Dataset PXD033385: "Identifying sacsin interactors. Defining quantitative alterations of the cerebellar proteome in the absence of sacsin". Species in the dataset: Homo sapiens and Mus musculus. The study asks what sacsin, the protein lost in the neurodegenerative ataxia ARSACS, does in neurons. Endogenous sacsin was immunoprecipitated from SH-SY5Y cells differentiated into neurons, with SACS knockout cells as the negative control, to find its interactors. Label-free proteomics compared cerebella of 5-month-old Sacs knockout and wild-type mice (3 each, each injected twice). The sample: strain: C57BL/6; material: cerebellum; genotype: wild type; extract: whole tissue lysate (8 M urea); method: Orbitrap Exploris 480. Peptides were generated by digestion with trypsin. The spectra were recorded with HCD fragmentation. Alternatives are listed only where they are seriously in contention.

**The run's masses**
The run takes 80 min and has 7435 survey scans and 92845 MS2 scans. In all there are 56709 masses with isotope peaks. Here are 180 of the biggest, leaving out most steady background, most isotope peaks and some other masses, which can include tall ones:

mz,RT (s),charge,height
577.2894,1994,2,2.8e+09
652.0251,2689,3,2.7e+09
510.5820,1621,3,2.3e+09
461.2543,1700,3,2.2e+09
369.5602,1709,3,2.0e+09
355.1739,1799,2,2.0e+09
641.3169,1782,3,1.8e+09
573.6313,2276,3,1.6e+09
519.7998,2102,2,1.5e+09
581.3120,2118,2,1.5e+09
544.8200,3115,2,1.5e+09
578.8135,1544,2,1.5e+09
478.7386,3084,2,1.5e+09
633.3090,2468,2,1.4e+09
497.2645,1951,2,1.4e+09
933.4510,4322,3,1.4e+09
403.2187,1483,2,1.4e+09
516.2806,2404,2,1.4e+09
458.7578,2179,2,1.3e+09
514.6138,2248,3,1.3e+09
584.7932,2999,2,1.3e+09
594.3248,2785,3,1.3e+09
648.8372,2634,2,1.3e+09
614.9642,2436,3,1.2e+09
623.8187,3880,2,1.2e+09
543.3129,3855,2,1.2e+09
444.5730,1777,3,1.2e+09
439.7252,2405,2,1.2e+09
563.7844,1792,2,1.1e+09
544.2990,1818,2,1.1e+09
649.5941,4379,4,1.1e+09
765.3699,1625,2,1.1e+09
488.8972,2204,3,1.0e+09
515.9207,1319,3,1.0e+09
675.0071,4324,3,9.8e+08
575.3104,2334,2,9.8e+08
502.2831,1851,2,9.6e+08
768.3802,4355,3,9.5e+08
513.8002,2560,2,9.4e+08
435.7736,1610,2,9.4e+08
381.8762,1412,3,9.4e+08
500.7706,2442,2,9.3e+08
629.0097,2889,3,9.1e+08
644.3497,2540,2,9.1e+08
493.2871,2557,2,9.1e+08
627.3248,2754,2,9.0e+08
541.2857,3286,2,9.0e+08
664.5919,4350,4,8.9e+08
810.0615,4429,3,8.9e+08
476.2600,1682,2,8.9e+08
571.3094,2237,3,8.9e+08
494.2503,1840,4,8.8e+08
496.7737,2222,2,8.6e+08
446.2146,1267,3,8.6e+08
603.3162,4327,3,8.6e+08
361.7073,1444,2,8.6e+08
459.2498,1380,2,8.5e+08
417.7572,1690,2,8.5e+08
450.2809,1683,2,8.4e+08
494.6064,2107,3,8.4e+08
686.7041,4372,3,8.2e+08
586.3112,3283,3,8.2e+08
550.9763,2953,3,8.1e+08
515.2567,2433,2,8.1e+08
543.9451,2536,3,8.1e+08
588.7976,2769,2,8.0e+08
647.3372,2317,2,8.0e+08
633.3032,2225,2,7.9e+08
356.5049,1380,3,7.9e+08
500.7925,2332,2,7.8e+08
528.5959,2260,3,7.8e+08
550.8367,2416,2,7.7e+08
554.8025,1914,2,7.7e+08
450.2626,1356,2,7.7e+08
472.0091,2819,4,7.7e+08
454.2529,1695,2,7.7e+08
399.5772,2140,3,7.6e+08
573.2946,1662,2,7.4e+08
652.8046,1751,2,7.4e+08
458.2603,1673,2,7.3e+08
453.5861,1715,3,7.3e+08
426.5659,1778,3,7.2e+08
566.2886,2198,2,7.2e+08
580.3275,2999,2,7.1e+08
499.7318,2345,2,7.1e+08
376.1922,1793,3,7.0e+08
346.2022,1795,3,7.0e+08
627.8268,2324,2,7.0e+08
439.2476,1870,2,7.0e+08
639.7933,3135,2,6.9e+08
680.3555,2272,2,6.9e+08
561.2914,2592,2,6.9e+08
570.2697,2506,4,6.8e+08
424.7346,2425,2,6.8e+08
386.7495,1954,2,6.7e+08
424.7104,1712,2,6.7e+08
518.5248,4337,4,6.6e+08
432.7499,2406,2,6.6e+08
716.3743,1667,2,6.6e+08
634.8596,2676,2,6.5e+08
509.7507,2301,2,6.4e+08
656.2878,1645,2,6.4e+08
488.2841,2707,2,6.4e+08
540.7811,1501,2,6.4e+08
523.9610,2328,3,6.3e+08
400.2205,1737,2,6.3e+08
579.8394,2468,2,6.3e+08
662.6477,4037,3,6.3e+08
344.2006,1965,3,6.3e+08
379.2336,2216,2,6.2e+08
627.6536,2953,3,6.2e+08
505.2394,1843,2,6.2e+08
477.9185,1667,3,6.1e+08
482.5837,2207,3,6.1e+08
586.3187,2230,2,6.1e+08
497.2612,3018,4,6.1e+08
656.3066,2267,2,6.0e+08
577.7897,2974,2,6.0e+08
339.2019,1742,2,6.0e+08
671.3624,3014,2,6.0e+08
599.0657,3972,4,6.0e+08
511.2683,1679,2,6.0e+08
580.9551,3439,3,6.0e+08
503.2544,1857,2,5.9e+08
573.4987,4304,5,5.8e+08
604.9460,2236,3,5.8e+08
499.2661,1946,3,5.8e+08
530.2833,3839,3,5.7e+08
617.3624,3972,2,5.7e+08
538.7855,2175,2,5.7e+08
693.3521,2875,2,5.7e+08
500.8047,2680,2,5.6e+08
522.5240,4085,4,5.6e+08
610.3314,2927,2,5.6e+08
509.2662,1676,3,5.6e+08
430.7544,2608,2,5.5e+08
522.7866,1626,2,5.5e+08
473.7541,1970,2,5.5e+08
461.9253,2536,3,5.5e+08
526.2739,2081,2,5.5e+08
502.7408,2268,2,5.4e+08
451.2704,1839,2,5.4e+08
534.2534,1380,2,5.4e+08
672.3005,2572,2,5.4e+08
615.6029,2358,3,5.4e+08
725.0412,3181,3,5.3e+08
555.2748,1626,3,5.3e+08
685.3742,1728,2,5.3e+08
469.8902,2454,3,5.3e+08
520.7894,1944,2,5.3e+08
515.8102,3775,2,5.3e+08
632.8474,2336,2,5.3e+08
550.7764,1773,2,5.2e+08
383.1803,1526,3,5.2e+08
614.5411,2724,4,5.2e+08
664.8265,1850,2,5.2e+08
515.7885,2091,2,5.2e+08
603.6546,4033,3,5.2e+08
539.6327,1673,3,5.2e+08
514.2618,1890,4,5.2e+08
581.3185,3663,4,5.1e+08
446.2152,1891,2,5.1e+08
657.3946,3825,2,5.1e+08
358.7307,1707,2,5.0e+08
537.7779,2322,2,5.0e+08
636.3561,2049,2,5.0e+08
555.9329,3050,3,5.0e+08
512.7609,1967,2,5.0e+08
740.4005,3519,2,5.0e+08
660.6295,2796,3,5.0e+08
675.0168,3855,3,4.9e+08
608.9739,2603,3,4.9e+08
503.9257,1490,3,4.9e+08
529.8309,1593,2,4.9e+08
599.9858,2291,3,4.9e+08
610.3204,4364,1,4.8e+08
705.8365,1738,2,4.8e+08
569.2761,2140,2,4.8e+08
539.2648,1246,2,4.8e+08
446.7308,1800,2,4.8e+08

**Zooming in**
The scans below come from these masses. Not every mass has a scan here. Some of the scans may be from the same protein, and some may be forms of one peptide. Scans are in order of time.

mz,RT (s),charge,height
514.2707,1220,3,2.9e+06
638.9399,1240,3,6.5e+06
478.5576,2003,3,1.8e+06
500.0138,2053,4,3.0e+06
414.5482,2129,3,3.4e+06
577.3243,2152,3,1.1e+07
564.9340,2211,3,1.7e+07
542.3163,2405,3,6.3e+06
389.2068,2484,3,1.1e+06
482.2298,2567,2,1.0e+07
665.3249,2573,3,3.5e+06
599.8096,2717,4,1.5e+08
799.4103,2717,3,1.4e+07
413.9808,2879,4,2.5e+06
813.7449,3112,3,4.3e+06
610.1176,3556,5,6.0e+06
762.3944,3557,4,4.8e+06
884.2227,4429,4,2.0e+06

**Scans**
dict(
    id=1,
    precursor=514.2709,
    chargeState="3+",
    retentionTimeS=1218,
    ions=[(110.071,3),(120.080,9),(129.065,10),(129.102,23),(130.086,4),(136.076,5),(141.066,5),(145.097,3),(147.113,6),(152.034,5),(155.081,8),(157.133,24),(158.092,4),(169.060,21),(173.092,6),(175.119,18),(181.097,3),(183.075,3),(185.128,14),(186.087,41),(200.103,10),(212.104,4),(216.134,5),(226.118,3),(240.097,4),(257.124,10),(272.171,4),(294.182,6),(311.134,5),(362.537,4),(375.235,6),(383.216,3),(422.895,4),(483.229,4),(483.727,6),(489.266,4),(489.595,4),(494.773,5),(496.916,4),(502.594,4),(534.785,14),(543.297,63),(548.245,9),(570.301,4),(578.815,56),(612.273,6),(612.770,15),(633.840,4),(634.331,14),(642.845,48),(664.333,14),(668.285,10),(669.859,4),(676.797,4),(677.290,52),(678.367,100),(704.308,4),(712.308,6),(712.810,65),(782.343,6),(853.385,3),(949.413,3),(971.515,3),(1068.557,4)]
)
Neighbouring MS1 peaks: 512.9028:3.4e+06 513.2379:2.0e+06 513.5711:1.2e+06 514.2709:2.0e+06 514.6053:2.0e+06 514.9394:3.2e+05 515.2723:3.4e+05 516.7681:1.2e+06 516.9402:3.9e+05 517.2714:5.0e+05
Identified fragments: a2 (158.092); b2-NH3 (169.060); y1 (175.119); b2 (186.087); QA internal (200.103); b3-NH3 (240.097); b3 (257.124); y8++ (494.773); y9-NH3++ (534.785); y9++ (543.297); y10-NH3++ (570.301); y10++ (578.815); y11-H2O++ (633.840); y11-NH3++ (634.331); y11++ (642.845); y12++ (678.367); y8-NH3 (971.515); y9-NH3 (1068.557)
Best match: GQAQAPPRVIC[Carbamidomethyl]TSR 90%

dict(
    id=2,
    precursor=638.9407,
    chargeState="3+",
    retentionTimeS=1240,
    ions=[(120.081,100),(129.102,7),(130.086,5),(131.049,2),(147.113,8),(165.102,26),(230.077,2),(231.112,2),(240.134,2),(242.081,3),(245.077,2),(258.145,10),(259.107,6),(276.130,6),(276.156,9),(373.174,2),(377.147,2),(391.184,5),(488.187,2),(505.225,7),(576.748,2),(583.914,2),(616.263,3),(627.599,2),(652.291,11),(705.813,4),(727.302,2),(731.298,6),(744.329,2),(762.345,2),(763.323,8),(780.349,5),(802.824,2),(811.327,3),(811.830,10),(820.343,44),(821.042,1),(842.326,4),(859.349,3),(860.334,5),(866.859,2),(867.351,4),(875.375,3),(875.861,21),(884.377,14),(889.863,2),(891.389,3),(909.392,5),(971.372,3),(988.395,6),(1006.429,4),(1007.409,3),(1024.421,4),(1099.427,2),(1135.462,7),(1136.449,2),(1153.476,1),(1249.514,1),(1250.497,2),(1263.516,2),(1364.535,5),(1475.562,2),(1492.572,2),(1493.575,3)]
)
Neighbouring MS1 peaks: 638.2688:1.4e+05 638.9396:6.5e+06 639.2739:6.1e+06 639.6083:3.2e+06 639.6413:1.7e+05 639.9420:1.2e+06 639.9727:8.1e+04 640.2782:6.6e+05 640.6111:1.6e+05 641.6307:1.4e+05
Identified fragments: immonium F (120.081); y1-H2O (129.102); y1-NH3 (130.086); y1 (147.113); ND internal (230.077); ED internal (245.077); y2-H2O (258.145); b2-NH3 (259.107); b2 (276.130); y2 (276.156); y3-H2O (373.174); FND internal (377.147); y3 (391.184); y4 (505.225); y5 (652.291); b11++ (705.813); b6-H2O (744.329); b6 (762.345); y12++ (763.323); y6 (780.349); b13-H2O++ (811.327); b13-NH3++ (811.830); b13++ (820.343); y14-H2O++ (875.375); b14-H2O++ (875.861); y14++ (884.377); b7 (891.389); y7 (909.392); b8-H2O (988.395); b8 (1006.429); y8-NH3 (1007.409); y8 (1024.421); b9 (1135.462); y9-NH3 (1136.449); y9 (1153.476); b10 (1263.516)
Best match: FQNDRTEDEQFNDEK 99%

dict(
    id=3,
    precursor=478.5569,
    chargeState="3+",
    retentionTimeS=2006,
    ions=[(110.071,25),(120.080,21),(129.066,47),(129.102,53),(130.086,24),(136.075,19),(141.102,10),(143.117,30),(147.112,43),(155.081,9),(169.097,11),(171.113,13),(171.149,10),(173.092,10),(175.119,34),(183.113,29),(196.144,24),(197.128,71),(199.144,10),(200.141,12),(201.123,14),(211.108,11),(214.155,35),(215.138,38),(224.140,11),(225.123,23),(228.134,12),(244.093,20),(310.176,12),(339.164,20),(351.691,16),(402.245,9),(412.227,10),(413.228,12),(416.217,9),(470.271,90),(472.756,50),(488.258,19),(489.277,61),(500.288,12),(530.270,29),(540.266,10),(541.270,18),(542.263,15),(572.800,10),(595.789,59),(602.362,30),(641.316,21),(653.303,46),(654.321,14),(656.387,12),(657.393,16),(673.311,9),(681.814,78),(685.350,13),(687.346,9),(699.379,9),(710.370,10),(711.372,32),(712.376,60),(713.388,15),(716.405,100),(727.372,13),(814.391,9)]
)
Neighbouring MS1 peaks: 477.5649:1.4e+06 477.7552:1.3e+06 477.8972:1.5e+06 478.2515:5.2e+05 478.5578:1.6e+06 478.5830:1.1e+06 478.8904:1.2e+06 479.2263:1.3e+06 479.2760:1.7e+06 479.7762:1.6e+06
Identified fragments: b2 (129.066); y1 (175.119); b3 (244.093); y5++ (351.691); y6++ (416.217); y7++ (472.756); y8++ (530.270); y9++ (595.789); y10++ (653.303); y11++ (681.814); y5-NH3 (685.350); y6-NH3 (814.391)
Best match: AGDMDLEWRQGR 99%
Likely interfering peptide: QINLSNIR, charge 2, m/z 479.28; its peaks: y3 (402.245); y4 (489.277); y5 (602.362); y6 (716.405)

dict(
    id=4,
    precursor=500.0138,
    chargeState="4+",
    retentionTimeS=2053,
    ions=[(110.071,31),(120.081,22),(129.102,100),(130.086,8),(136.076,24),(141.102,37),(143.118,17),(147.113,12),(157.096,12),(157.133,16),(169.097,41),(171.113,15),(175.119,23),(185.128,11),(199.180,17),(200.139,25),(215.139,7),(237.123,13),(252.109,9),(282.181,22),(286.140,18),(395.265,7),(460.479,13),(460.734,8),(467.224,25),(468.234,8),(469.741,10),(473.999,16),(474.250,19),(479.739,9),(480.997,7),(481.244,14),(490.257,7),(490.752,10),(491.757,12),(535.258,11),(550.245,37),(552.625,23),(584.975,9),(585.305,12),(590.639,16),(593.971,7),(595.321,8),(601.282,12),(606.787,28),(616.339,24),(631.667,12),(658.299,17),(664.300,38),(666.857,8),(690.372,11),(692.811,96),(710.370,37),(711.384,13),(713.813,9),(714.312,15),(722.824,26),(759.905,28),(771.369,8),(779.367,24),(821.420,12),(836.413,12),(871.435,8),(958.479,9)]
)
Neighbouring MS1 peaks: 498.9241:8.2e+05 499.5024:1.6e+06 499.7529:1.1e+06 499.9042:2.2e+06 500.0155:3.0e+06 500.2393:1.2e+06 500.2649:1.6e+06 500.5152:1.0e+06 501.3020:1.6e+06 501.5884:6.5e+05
Identified fragments: immonium H (110.071); immonium F (120.081); immonium Y (136.076); y1 (175.119); a2 (200.139); y3 (467.224); y13+++ (552.625); y14+++ (590.639); y4 (595.321); y10++ (666.857); y11++ (710.370); y12++ (759.905)
Best match: NLNHVSYGRLTFKYER 99%

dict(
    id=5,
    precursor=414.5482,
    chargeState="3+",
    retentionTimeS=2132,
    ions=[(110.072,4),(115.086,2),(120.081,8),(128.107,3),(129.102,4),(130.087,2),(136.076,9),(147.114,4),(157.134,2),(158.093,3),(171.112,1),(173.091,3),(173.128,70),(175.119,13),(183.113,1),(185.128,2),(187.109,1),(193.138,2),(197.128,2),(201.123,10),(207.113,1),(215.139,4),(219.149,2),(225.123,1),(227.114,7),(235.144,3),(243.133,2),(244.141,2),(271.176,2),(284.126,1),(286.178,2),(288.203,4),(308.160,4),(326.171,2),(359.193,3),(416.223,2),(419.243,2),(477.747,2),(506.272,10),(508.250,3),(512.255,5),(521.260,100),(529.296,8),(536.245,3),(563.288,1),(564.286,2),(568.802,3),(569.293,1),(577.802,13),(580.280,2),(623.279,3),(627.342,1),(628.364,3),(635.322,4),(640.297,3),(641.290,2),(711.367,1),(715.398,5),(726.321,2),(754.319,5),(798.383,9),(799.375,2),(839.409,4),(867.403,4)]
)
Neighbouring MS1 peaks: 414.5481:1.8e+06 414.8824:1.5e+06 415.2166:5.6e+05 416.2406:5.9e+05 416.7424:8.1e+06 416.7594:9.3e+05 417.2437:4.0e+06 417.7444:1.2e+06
Identified fragments: immonium Y (136.076); y1-NH3 (158.093); a2 (173.128); y1 (175.119); b2-H2O (183.113); b2 (201.123); SR internal (244.141); y2-NH3 (271.176); y2 (288.203); y3 (419.243); y7++ (477.747); y4 (506.272); y8-H2O++ (512.255); y8++ (521.260); SRYE internal (536.245); y9-H2O++ (568.802); y9-NH3++ (569.293); y9++ (577.802); y5 (635.322); y6 (798.383)
Best match: SLSRYESMLR 99%

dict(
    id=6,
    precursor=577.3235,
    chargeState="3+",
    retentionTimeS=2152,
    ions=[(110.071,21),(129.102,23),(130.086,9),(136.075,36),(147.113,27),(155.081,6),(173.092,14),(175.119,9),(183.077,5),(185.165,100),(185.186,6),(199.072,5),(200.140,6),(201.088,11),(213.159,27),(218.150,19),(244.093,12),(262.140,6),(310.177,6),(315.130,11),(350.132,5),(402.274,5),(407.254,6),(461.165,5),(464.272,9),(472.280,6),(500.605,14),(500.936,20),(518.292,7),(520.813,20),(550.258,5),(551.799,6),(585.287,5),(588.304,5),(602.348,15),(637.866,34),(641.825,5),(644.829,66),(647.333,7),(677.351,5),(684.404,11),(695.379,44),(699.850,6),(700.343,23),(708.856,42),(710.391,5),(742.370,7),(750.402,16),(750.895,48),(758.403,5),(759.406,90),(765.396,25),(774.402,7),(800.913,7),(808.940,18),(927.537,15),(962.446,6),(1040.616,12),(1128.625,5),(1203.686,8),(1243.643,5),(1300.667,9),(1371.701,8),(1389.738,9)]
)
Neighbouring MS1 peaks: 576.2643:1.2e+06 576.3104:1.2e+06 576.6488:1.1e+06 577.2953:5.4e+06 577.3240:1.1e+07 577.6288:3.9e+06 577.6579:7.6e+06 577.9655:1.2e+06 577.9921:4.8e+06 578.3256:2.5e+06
Identified fragments: y1-H2O (129.102); y1-NH3 (130.086); immonium Y (136.075); y1 (147.113); PG internal (155.081); a2 (185.165); y2-H2O (200.140); b2 (213.159); y2 (218.150); QD internal (244.093); QDA internal (315.130); DAY internal (350.132); y4 (402.274); y9++ (464.272); y10++ (520.813); y11++ (602.348); y12++ (637.866); y7 (684.404); y13++ (695.379); y14-H2O++ (750.402); y14-NH3++ (750.895); y14++ (759.406); y15++ (808.940); y9 (927.537); y10 (1040.616); y11 (1203.686); y13 (1389.738)
Best match: LVQDAYLSRPGQALAK 99%

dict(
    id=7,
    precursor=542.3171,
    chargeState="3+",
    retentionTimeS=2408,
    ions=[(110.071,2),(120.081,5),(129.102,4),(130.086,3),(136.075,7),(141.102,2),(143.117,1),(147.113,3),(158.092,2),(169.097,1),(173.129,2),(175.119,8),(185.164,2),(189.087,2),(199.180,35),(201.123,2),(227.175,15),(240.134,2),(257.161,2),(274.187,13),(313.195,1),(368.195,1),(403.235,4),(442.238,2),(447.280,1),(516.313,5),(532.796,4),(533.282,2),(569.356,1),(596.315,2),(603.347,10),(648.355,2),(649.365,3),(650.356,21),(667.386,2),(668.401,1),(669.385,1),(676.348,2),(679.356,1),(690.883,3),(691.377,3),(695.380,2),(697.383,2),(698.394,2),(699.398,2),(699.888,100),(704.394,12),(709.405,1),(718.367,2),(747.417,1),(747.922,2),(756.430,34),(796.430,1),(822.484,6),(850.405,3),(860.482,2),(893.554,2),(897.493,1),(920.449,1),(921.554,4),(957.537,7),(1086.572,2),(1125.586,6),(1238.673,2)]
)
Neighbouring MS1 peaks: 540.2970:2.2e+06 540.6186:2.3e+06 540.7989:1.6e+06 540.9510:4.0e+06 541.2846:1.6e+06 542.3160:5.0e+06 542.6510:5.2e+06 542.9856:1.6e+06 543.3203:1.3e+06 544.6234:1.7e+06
Identified fragments: y1-NH3 (158.092); VT-CO internal (173.129); y1 (175.119); TS internal (189.087); a2 (199.180); VT internal (201.123); b2 (227.175); y2-NH3 (257.161); y2 (274.187); VGRE internal (442.238); y4 (516.313); y5 (603.347); y12++ (650.356); y13-H2O++ (690.883); y13-NH3++ (691.377); y13++ (699.888); y6 (704.394); y14-NH3++ (747.922); y14++ (756.430); b8 (822.484); y8 (860.482); a9 (893.554); b9 (921.554); y9 (957.537); y10 (1086.572)
Best match: ILVGREPGVTSIEVR 99%

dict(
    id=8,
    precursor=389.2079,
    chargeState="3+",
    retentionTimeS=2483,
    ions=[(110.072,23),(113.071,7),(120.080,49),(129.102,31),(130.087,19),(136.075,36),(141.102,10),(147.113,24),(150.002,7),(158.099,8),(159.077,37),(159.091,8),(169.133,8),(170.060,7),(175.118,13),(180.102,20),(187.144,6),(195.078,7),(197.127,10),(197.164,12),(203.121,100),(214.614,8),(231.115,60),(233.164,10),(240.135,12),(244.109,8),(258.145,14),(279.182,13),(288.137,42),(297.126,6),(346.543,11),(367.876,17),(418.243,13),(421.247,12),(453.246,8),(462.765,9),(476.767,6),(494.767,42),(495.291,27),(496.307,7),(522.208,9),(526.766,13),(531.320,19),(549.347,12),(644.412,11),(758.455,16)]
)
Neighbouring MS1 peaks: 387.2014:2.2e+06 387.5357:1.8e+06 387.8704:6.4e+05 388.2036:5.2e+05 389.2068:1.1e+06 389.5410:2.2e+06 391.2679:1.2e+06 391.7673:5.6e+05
Identified fragments: y1-H2O (129.102); y1-NH3 (130.087); y1 (147.113); b2-CH4SO (197.127); precursor-CH4SO+++ (367.876); y3 (418.243); y7-CH4SO++ (421.247); y7++ (453.246); y8-CH4SO++ (494.767); b4 (522.208); y8++ (526.766); y4 (531.320); y5 (644.412); y6 (758.455)
Best match: LM[Oxidation]M[Oxidation]NLLRDK 99%

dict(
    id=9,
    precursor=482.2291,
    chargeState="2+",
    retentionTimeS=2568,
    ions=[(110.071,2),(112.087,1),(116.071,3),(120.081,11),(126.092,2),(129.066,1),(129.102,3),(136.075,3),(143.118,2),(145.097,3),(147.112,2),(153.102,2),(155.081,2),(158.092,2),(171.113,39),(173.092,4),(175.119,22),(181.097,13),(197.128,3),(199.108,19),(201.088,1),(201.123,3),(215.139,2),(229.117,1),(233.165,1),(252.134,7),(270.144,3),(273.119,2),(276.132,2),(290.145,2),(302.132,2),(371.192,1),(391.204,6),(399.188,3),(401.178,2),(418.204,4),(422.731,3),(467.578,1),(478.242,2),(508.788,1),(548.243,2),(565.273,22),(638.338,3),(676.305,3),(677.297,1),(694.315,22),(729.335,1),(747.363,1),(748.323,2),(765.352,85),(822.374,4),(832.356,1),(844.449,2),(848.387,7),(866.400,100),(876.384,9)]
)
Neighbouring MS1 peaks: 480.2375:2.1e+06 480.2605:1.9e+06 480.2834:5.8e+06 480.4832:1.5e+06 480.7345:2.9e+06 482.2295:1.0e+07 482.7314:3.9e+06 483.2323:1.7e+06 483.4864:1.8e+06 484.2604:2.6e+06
Identified fragments: immonium R-NH3 (112.087); immonium F (120.081); TA-CO internal (145.097); TA-H2O internal (155.081); y1-NH3 (158.092); a2 (171.113); TA internal (173.092); y1 (175.119); b2-H2O (181.097); b2 (199.108); AE internal (201.088); b3-H2O (252.134); b3 (270.144); y2-NH3 (273.119); FQ internal (276.132); y2 (290.145); TAE internal (302.132); a4 (371.192); b4 (399.188); y3-NH3 (401.178); y3 (418.204); y4-NH3 (548.243); y4 (565.273); y5-H2O (676.305); y5 (694.315); y6-NH3 (748.323); y6 (765.352); y7-H2O (848.387); y7 (866.400)
Best match: PTAEFQDR 99%

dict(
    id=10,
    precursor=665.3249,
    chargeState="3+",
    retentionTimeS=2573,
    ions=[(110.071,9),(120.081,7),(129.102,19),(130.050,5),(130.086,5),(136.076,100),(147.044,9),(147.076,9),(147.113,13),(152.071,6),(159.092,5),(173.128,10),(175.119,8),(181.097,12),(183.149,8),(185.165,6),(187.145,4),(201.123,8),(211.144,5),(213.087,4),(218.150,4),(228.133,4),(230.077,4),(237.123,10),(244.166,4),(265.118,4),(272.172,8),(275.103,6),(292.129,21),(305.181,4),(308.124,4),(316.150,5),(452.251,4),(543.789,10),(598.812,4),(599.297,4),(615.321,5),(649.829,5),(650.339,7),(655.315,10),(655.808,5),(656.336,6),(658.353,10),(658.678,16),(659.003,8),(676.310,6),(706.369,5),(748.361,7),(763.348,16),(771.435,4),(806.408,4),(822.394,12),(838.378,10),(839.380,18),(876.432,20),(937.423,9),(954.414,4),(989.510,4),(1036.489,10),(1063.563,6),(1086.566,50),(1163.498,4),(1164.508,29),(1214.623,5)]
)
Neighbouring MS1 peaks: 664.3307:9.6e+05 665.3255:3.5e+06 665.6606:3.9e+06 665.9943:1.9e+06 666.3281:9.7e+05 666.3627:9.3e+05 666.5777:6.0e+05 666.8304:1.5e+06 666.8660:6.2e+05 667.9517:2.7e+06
Identified fragments: immonium H (110.071); immonium Y (136.076); a2 (173.128); y1 (175.119); PI-CO internal (183.149); b2 (201.123); PI internal (211.144); YQ internal (292.129); b3 (316.150); y9++ (543.789); y10-H2O++ (598.812); y10-NH3++ (599.297); y5 (676.310); y6 (763.348); y7 (876.432); y8 (989.510); y9 (1086.566); y10 (1214.623)
Best match: LSDATEYQPILSSYNHR 99%

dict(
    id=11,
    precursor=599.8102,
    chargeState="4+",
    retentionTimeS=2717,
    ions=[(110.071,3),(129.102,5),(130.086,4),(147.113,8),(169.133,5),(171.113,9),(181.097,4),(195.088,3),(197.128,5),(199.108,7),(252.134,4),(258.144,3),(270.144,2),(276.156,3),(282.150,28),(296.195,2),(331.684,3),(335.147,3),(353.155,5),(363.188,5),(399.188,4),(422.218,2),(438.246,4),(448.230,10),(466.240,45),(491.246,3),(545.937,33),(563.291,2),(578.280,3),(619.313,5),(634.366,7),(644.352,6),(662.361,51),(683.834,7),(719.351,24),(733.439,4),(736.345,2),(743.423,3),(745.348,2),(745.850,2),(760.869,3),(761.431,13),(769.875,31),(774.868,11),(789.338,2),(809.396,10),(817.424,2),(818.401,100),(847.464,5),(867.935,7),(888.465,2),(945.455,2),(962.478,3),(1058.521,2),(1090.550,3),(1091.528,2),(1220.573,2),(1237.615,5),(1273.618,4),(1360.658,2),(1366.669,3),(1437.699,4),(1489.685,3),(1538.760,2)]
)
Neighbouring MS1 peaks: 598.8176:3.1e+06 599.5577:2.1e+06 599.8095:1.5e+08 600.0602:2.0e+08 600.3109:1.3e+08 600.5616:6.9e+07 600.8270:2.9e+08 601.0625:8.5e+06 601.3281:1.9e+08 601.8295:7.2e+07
Identified fragments: immonium H (110.071); y1-H2O (129.102); y1-NH3 (130.086); y1 (147.113); PV-CO internal (169.133); PT-CO internal (171.113); PT-H2O internal (181.097); b2 (195.088); PV internal (197.128); PT internal (199.108); PTA-H2O internal (252.134); y2-H2O (258.144); PTA internal (270.144); y2 (276.156); b6++ (282.150); PVV internal (296.195); b7++ (331.684); b4-H2O (335.147); b4 (353.155); y3 (363.188); PTAE internal (399.188); a5 (438.246); b5-H2O (448.230); b5 (466.240); y5 (491.246); y15+++ (545.937); b6 (563.291); y6 (578.280); y11++ (619.313); a7 (634.366); b7-H2O (644.352); b7 (662.361); y12++ (683.834); y13++ (719.351); a8 (733.439); b8-H2O (743.423); y14-H2O++ (760.869); b8 (761.431); y14++ (769.875); y15-H2O++ (809.396); y15++ (818.401); y8 (847.464); y16++ (867.935); y9-NH3 (945.455); y10 (1090.550); y11 (1237.615); y12 (1366.669); y13 (1437.699)
Best match: HGGTIPVVPTAEFQDRISGASEK 99%

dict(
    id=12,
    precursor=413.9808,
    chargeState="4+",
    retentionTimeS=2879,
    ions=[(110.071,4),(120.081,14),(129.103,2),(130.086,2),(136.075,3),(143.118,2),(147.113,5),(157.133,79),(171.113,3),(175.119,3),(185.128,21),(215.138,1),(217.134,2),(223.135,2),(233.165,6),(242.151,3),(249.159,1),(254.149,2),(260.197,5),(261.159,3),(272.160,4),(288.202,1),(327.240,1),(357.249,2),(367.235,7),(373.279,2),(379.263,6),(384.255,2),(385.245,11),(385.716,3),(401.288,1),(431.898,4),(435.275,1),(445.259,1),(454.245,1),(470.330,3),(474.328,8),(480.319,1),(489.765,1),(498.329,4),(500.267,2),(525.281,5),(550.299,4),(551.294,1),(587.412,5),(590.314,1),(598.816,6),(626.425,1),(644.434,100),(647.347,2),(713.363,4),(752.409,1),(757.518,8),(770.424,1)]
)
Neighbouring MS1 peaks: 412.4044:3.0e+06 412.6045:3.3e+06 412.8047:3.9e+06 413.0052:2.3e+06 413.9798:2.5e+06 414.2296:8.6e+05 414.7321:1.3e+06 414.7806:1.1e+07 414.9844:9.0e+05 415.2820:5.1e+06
Identified fragments: immonium H (110.071); immonium F (120.081); y3+++ (130.086); y1 (175.119); y4++ (223.135); a2 (233.165); b2 (261.159); y7++ (385.716); y12+++ (431.898); y4 (445.259); y8++ (454.245); y9++ (489.765); y10++ (525.281); y11++ (598.816); y12++ (647.347); y7-H2O (752.409); y7 (770.424)
Best match: FLVPFAAHPLDGGRR 99%
Likely interfering peptide: ALGITLIK, charge 2, m/z 414.78; its peaks: y1 (147.113); b2 (185.128); b3 (242.151); y2 (260.197); y3 (373.279); y4 (474.328); y5 (587.412); y6 (644.434); y7 (757.518)

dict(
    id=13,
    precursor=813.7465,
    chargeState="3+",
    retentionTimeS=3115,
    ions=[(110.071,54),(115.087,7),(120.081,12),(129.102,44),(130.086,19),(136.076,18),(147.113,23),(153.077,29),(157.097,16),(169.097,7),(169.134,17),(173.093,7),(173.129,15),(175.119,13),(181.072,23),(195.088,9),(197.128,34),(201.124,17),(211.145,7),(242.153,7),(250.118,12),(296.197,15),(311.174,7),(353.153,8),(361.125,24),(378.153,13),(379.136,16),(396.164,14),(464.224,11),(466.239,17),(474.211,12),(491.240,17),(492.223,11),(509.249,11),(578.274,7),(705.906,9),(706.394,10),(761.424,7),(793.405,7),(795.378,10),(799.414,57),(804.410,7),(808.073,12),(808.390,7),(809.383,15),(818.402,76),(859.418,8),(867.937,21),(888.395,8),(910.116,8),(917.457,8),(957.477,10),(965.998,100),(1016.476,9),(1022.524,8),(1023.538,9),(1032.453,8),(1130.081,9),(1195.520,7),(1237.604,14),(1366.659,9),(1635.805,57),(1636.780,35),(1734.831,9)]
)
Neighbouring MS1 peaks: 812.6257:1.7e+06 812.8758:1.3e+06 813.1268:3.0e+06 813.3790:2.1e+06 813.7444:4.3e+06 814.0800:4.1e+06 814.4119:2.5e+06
Relative to scan 11, this peptide measures about 43.01 Da heavier. Recurring here: that scan's y1, y5, y6, y11, y12, y15++ and y16++. Moved by the same mass: that scan's b4 to 396.164, b5 to 509.249.
Identified fragments: immonium H (110.071); immonium F (120.081); y1-H2O (129.102); y1-NH3 (130.086); y1 (147.113); a1 (153.077); PV-CO internal (169.134); y3-H2O++ (173.093); IS-CO internal (173.129); b1 (181.072); PV internal (197.128); IS internal (201.124); IP internal (211.145); PVV internal (296.197); b4-H2O (378.153); b4 (396.164); y5-NH3 (474.211); y5 (491.240); b5 (509.249); y6 (578.274); precursor-NH3+++ (808.073); y15-H2O++ (809.383); y15++ (818.402); y16-NH3++ (859.418); y16++ (867.937); y17++ (917.457); y18-NH3++ (957.477); y18++ (965.998); y19++ (1022.524); y22++ (1130.081); y11 (1237.604); y12 (1366.659); y15 (1635.805)
Best match: [Carbamyl]-HGGTIPVVPTAEFQDRISGASEK 90%

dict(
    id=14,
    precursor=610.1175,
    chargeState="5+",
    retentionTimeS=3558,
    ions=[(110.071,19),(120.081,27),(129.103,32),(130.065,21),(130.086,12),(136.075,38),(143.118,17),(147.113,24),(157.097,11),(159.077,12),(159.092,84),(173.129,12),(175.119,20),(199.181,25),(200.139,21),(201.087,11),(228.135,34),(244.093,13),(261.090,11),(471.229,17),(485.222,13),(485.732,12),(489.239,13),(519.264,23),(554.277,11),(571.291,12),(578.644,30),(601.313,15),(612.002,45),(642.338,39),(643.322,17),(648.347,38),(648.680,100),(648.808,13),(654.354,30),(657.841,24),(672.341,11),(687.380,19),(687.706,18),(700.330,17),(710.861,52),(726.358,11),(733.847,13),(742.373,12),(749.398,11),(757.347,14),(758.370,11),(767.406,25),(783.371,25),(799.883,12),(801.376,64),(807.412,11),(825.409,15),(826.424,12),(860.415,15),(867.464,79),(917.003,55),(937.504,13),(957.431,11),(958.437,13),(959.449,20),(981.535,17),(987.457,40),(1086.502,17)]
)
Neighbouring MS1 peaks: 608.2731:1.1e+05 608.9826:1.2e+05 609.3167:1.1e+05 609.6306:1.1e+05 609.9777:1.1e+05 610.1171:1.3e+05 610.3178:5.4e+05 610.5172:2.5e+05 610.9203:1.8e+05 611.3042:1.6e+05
Identified fragments: immonium H (110.071); immonium F (120.081); GT internal (159.077); immonium W (159.092); y1 (175.119); VQ-CO internal (200.139); EA internal (201.087); VQ internal (228.135); REAN internal (471.229); b8-H2O++ (485.222); y9++ (519.264); y5 (554.277); y15+++ (578.644); y11++ (642.338); b11-NH3++ (648.808); y17+++ (654.354); y18+++ (687.380); b6 (700.330); y12++ (710.861); y19+++ (749.398); y13++ (767.406); b7-H2O (783.371); b7 (801.376); y15++ (867.464); y16++ (917.003); b8 (987.457); b9 (1086.502)
Best match: LREDEGTWVQVSLLHFVPTREANGHR 90%

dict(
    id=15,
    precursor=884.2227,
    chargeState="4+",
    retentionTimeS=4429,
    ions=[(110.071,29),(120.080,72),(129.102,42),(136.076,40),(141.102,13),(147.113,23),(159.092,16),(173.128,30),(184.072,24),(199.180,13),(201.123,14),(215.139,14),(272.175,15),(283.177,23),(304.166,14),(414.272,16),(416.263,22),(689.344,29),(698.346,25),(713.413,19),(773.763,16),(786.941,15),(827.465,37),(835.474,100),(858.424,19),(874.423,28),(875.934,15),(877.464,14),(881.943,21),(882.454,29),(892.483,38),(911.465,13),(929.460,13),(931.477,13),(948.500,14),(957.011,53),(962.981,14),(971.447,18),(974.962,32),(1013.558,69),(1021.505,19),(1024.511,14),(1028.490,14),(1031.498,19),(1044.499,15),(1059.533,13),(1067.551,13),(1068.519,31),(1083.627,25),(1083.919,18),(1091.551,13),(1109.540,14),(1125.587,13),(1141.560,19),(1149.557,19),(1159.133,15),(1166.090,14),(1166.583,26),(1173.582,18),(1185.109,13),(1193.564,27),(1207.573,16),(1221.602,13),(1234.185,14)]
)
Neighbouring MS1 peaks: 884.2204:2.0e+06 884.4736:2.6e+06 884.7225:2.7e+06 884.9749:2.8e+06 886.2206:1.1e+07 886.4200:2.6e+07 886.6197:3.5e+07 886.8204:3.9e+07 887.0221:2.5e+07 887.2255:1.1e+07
Identified fragments: immonium H (110.071); immonium F (120.080); immonium Y (136.076); y4 (416.263); b13-H2O++ (689.344); b13++ (698.346); y13++ (713.413); y14++ (786.941); y15++ (835.474); y16++ (892.483); y17-NH3++ (948.500); y17++ (957.011); y18++ (1013.558); b11 (1166.583); y22++ (1234.185)
Best match: LGDPAEYAHLVQTIIENPFLNGEVIRLDGAIR 90%

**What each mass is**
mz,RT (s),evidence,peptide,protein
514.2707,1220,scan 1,GQAQAPPRVIC[Carbamidomethyl]TSR,Mag
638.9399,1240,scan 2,FQNDRTEDEQFNDEK,Cab39
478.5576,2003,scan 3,AGDMDLEWRQGR,Plxna1
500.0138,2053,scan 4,NLNHVSYGRLTFKYER,Glud1 (or a close relative)
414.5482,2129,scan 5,SLSRYESMLR,Plxna1
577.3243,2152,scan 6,LVQDAYLSRPGQALAK,Plxna1
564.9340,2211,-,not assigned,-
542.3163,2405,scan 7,ILVGREPGVTSIEVR,Tmem132a
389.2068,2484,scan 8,LM[Oxidation]M[Oxidation]NLLRDK,Cab39 (or a close relative)
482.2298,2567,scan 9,PTAEFQDR,Glud1
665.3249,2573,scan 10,LSDATEYQPILSSYNHR,Rprd2
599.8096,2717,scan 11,HGGTIPVVPTAEFQDRISGASEK,Glud1
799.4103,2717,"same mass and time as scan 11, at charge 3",HGGTIPVVPTAEFQDRISGASEK,Glud1
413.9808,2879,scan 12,FLVPFAAHPLDGGRR,Tmem132a
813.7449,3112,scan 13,[Carbamyl]-HGGTIPVVPTAEFQDRISGASEK,Glud1
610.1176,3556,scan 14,LREDEGTWVQVSLLHFVPTREANGHR,Mag
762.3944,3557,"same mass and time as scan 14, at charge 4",LREDEGTWVQVSLLHFVPTREANGHR,Mag
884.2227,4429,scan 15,LGDPAEYAHLVQTIIENPFLNGEVIRLDGAIR,Hsd17b10

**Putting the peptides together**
- Scans 1 and 14: 2 peptides of Myelin-associated glycoprotein (Mag, P20917). These scans cover residues 189-214 and 478-491 of its 627 residues.
- Scans 2 and 8: 2 peptides of Calcium-binding protein 39 (Cab39, Q06138). These scans cover residues 258-266 and 309-323 of its 341 residues. 1 of the peptides could also come from a close relative.
- Scans 3, 5 and 6: 3 peptides of Plexin-A1 (Plxna1, P70206). These scans cover residues 309-324, 1549-1560 and 1617-1626 of its 1894 residues.
- Scans 4, 9, 11 and 13: 3 peptides of Glutamate dehydrogenase 1, mitochondrial (Glud1, P26443). These scans cover residues 445-460 and 481-503 of its 558 residues. 1 of the peptides could also come from a close relative.
- Scans 7 and 12: 2 peptides of Transmembrane protein 132A (Tmem132a, Q922P8). These scans cover residues 545-559 and 595-609 of its 1018 residues.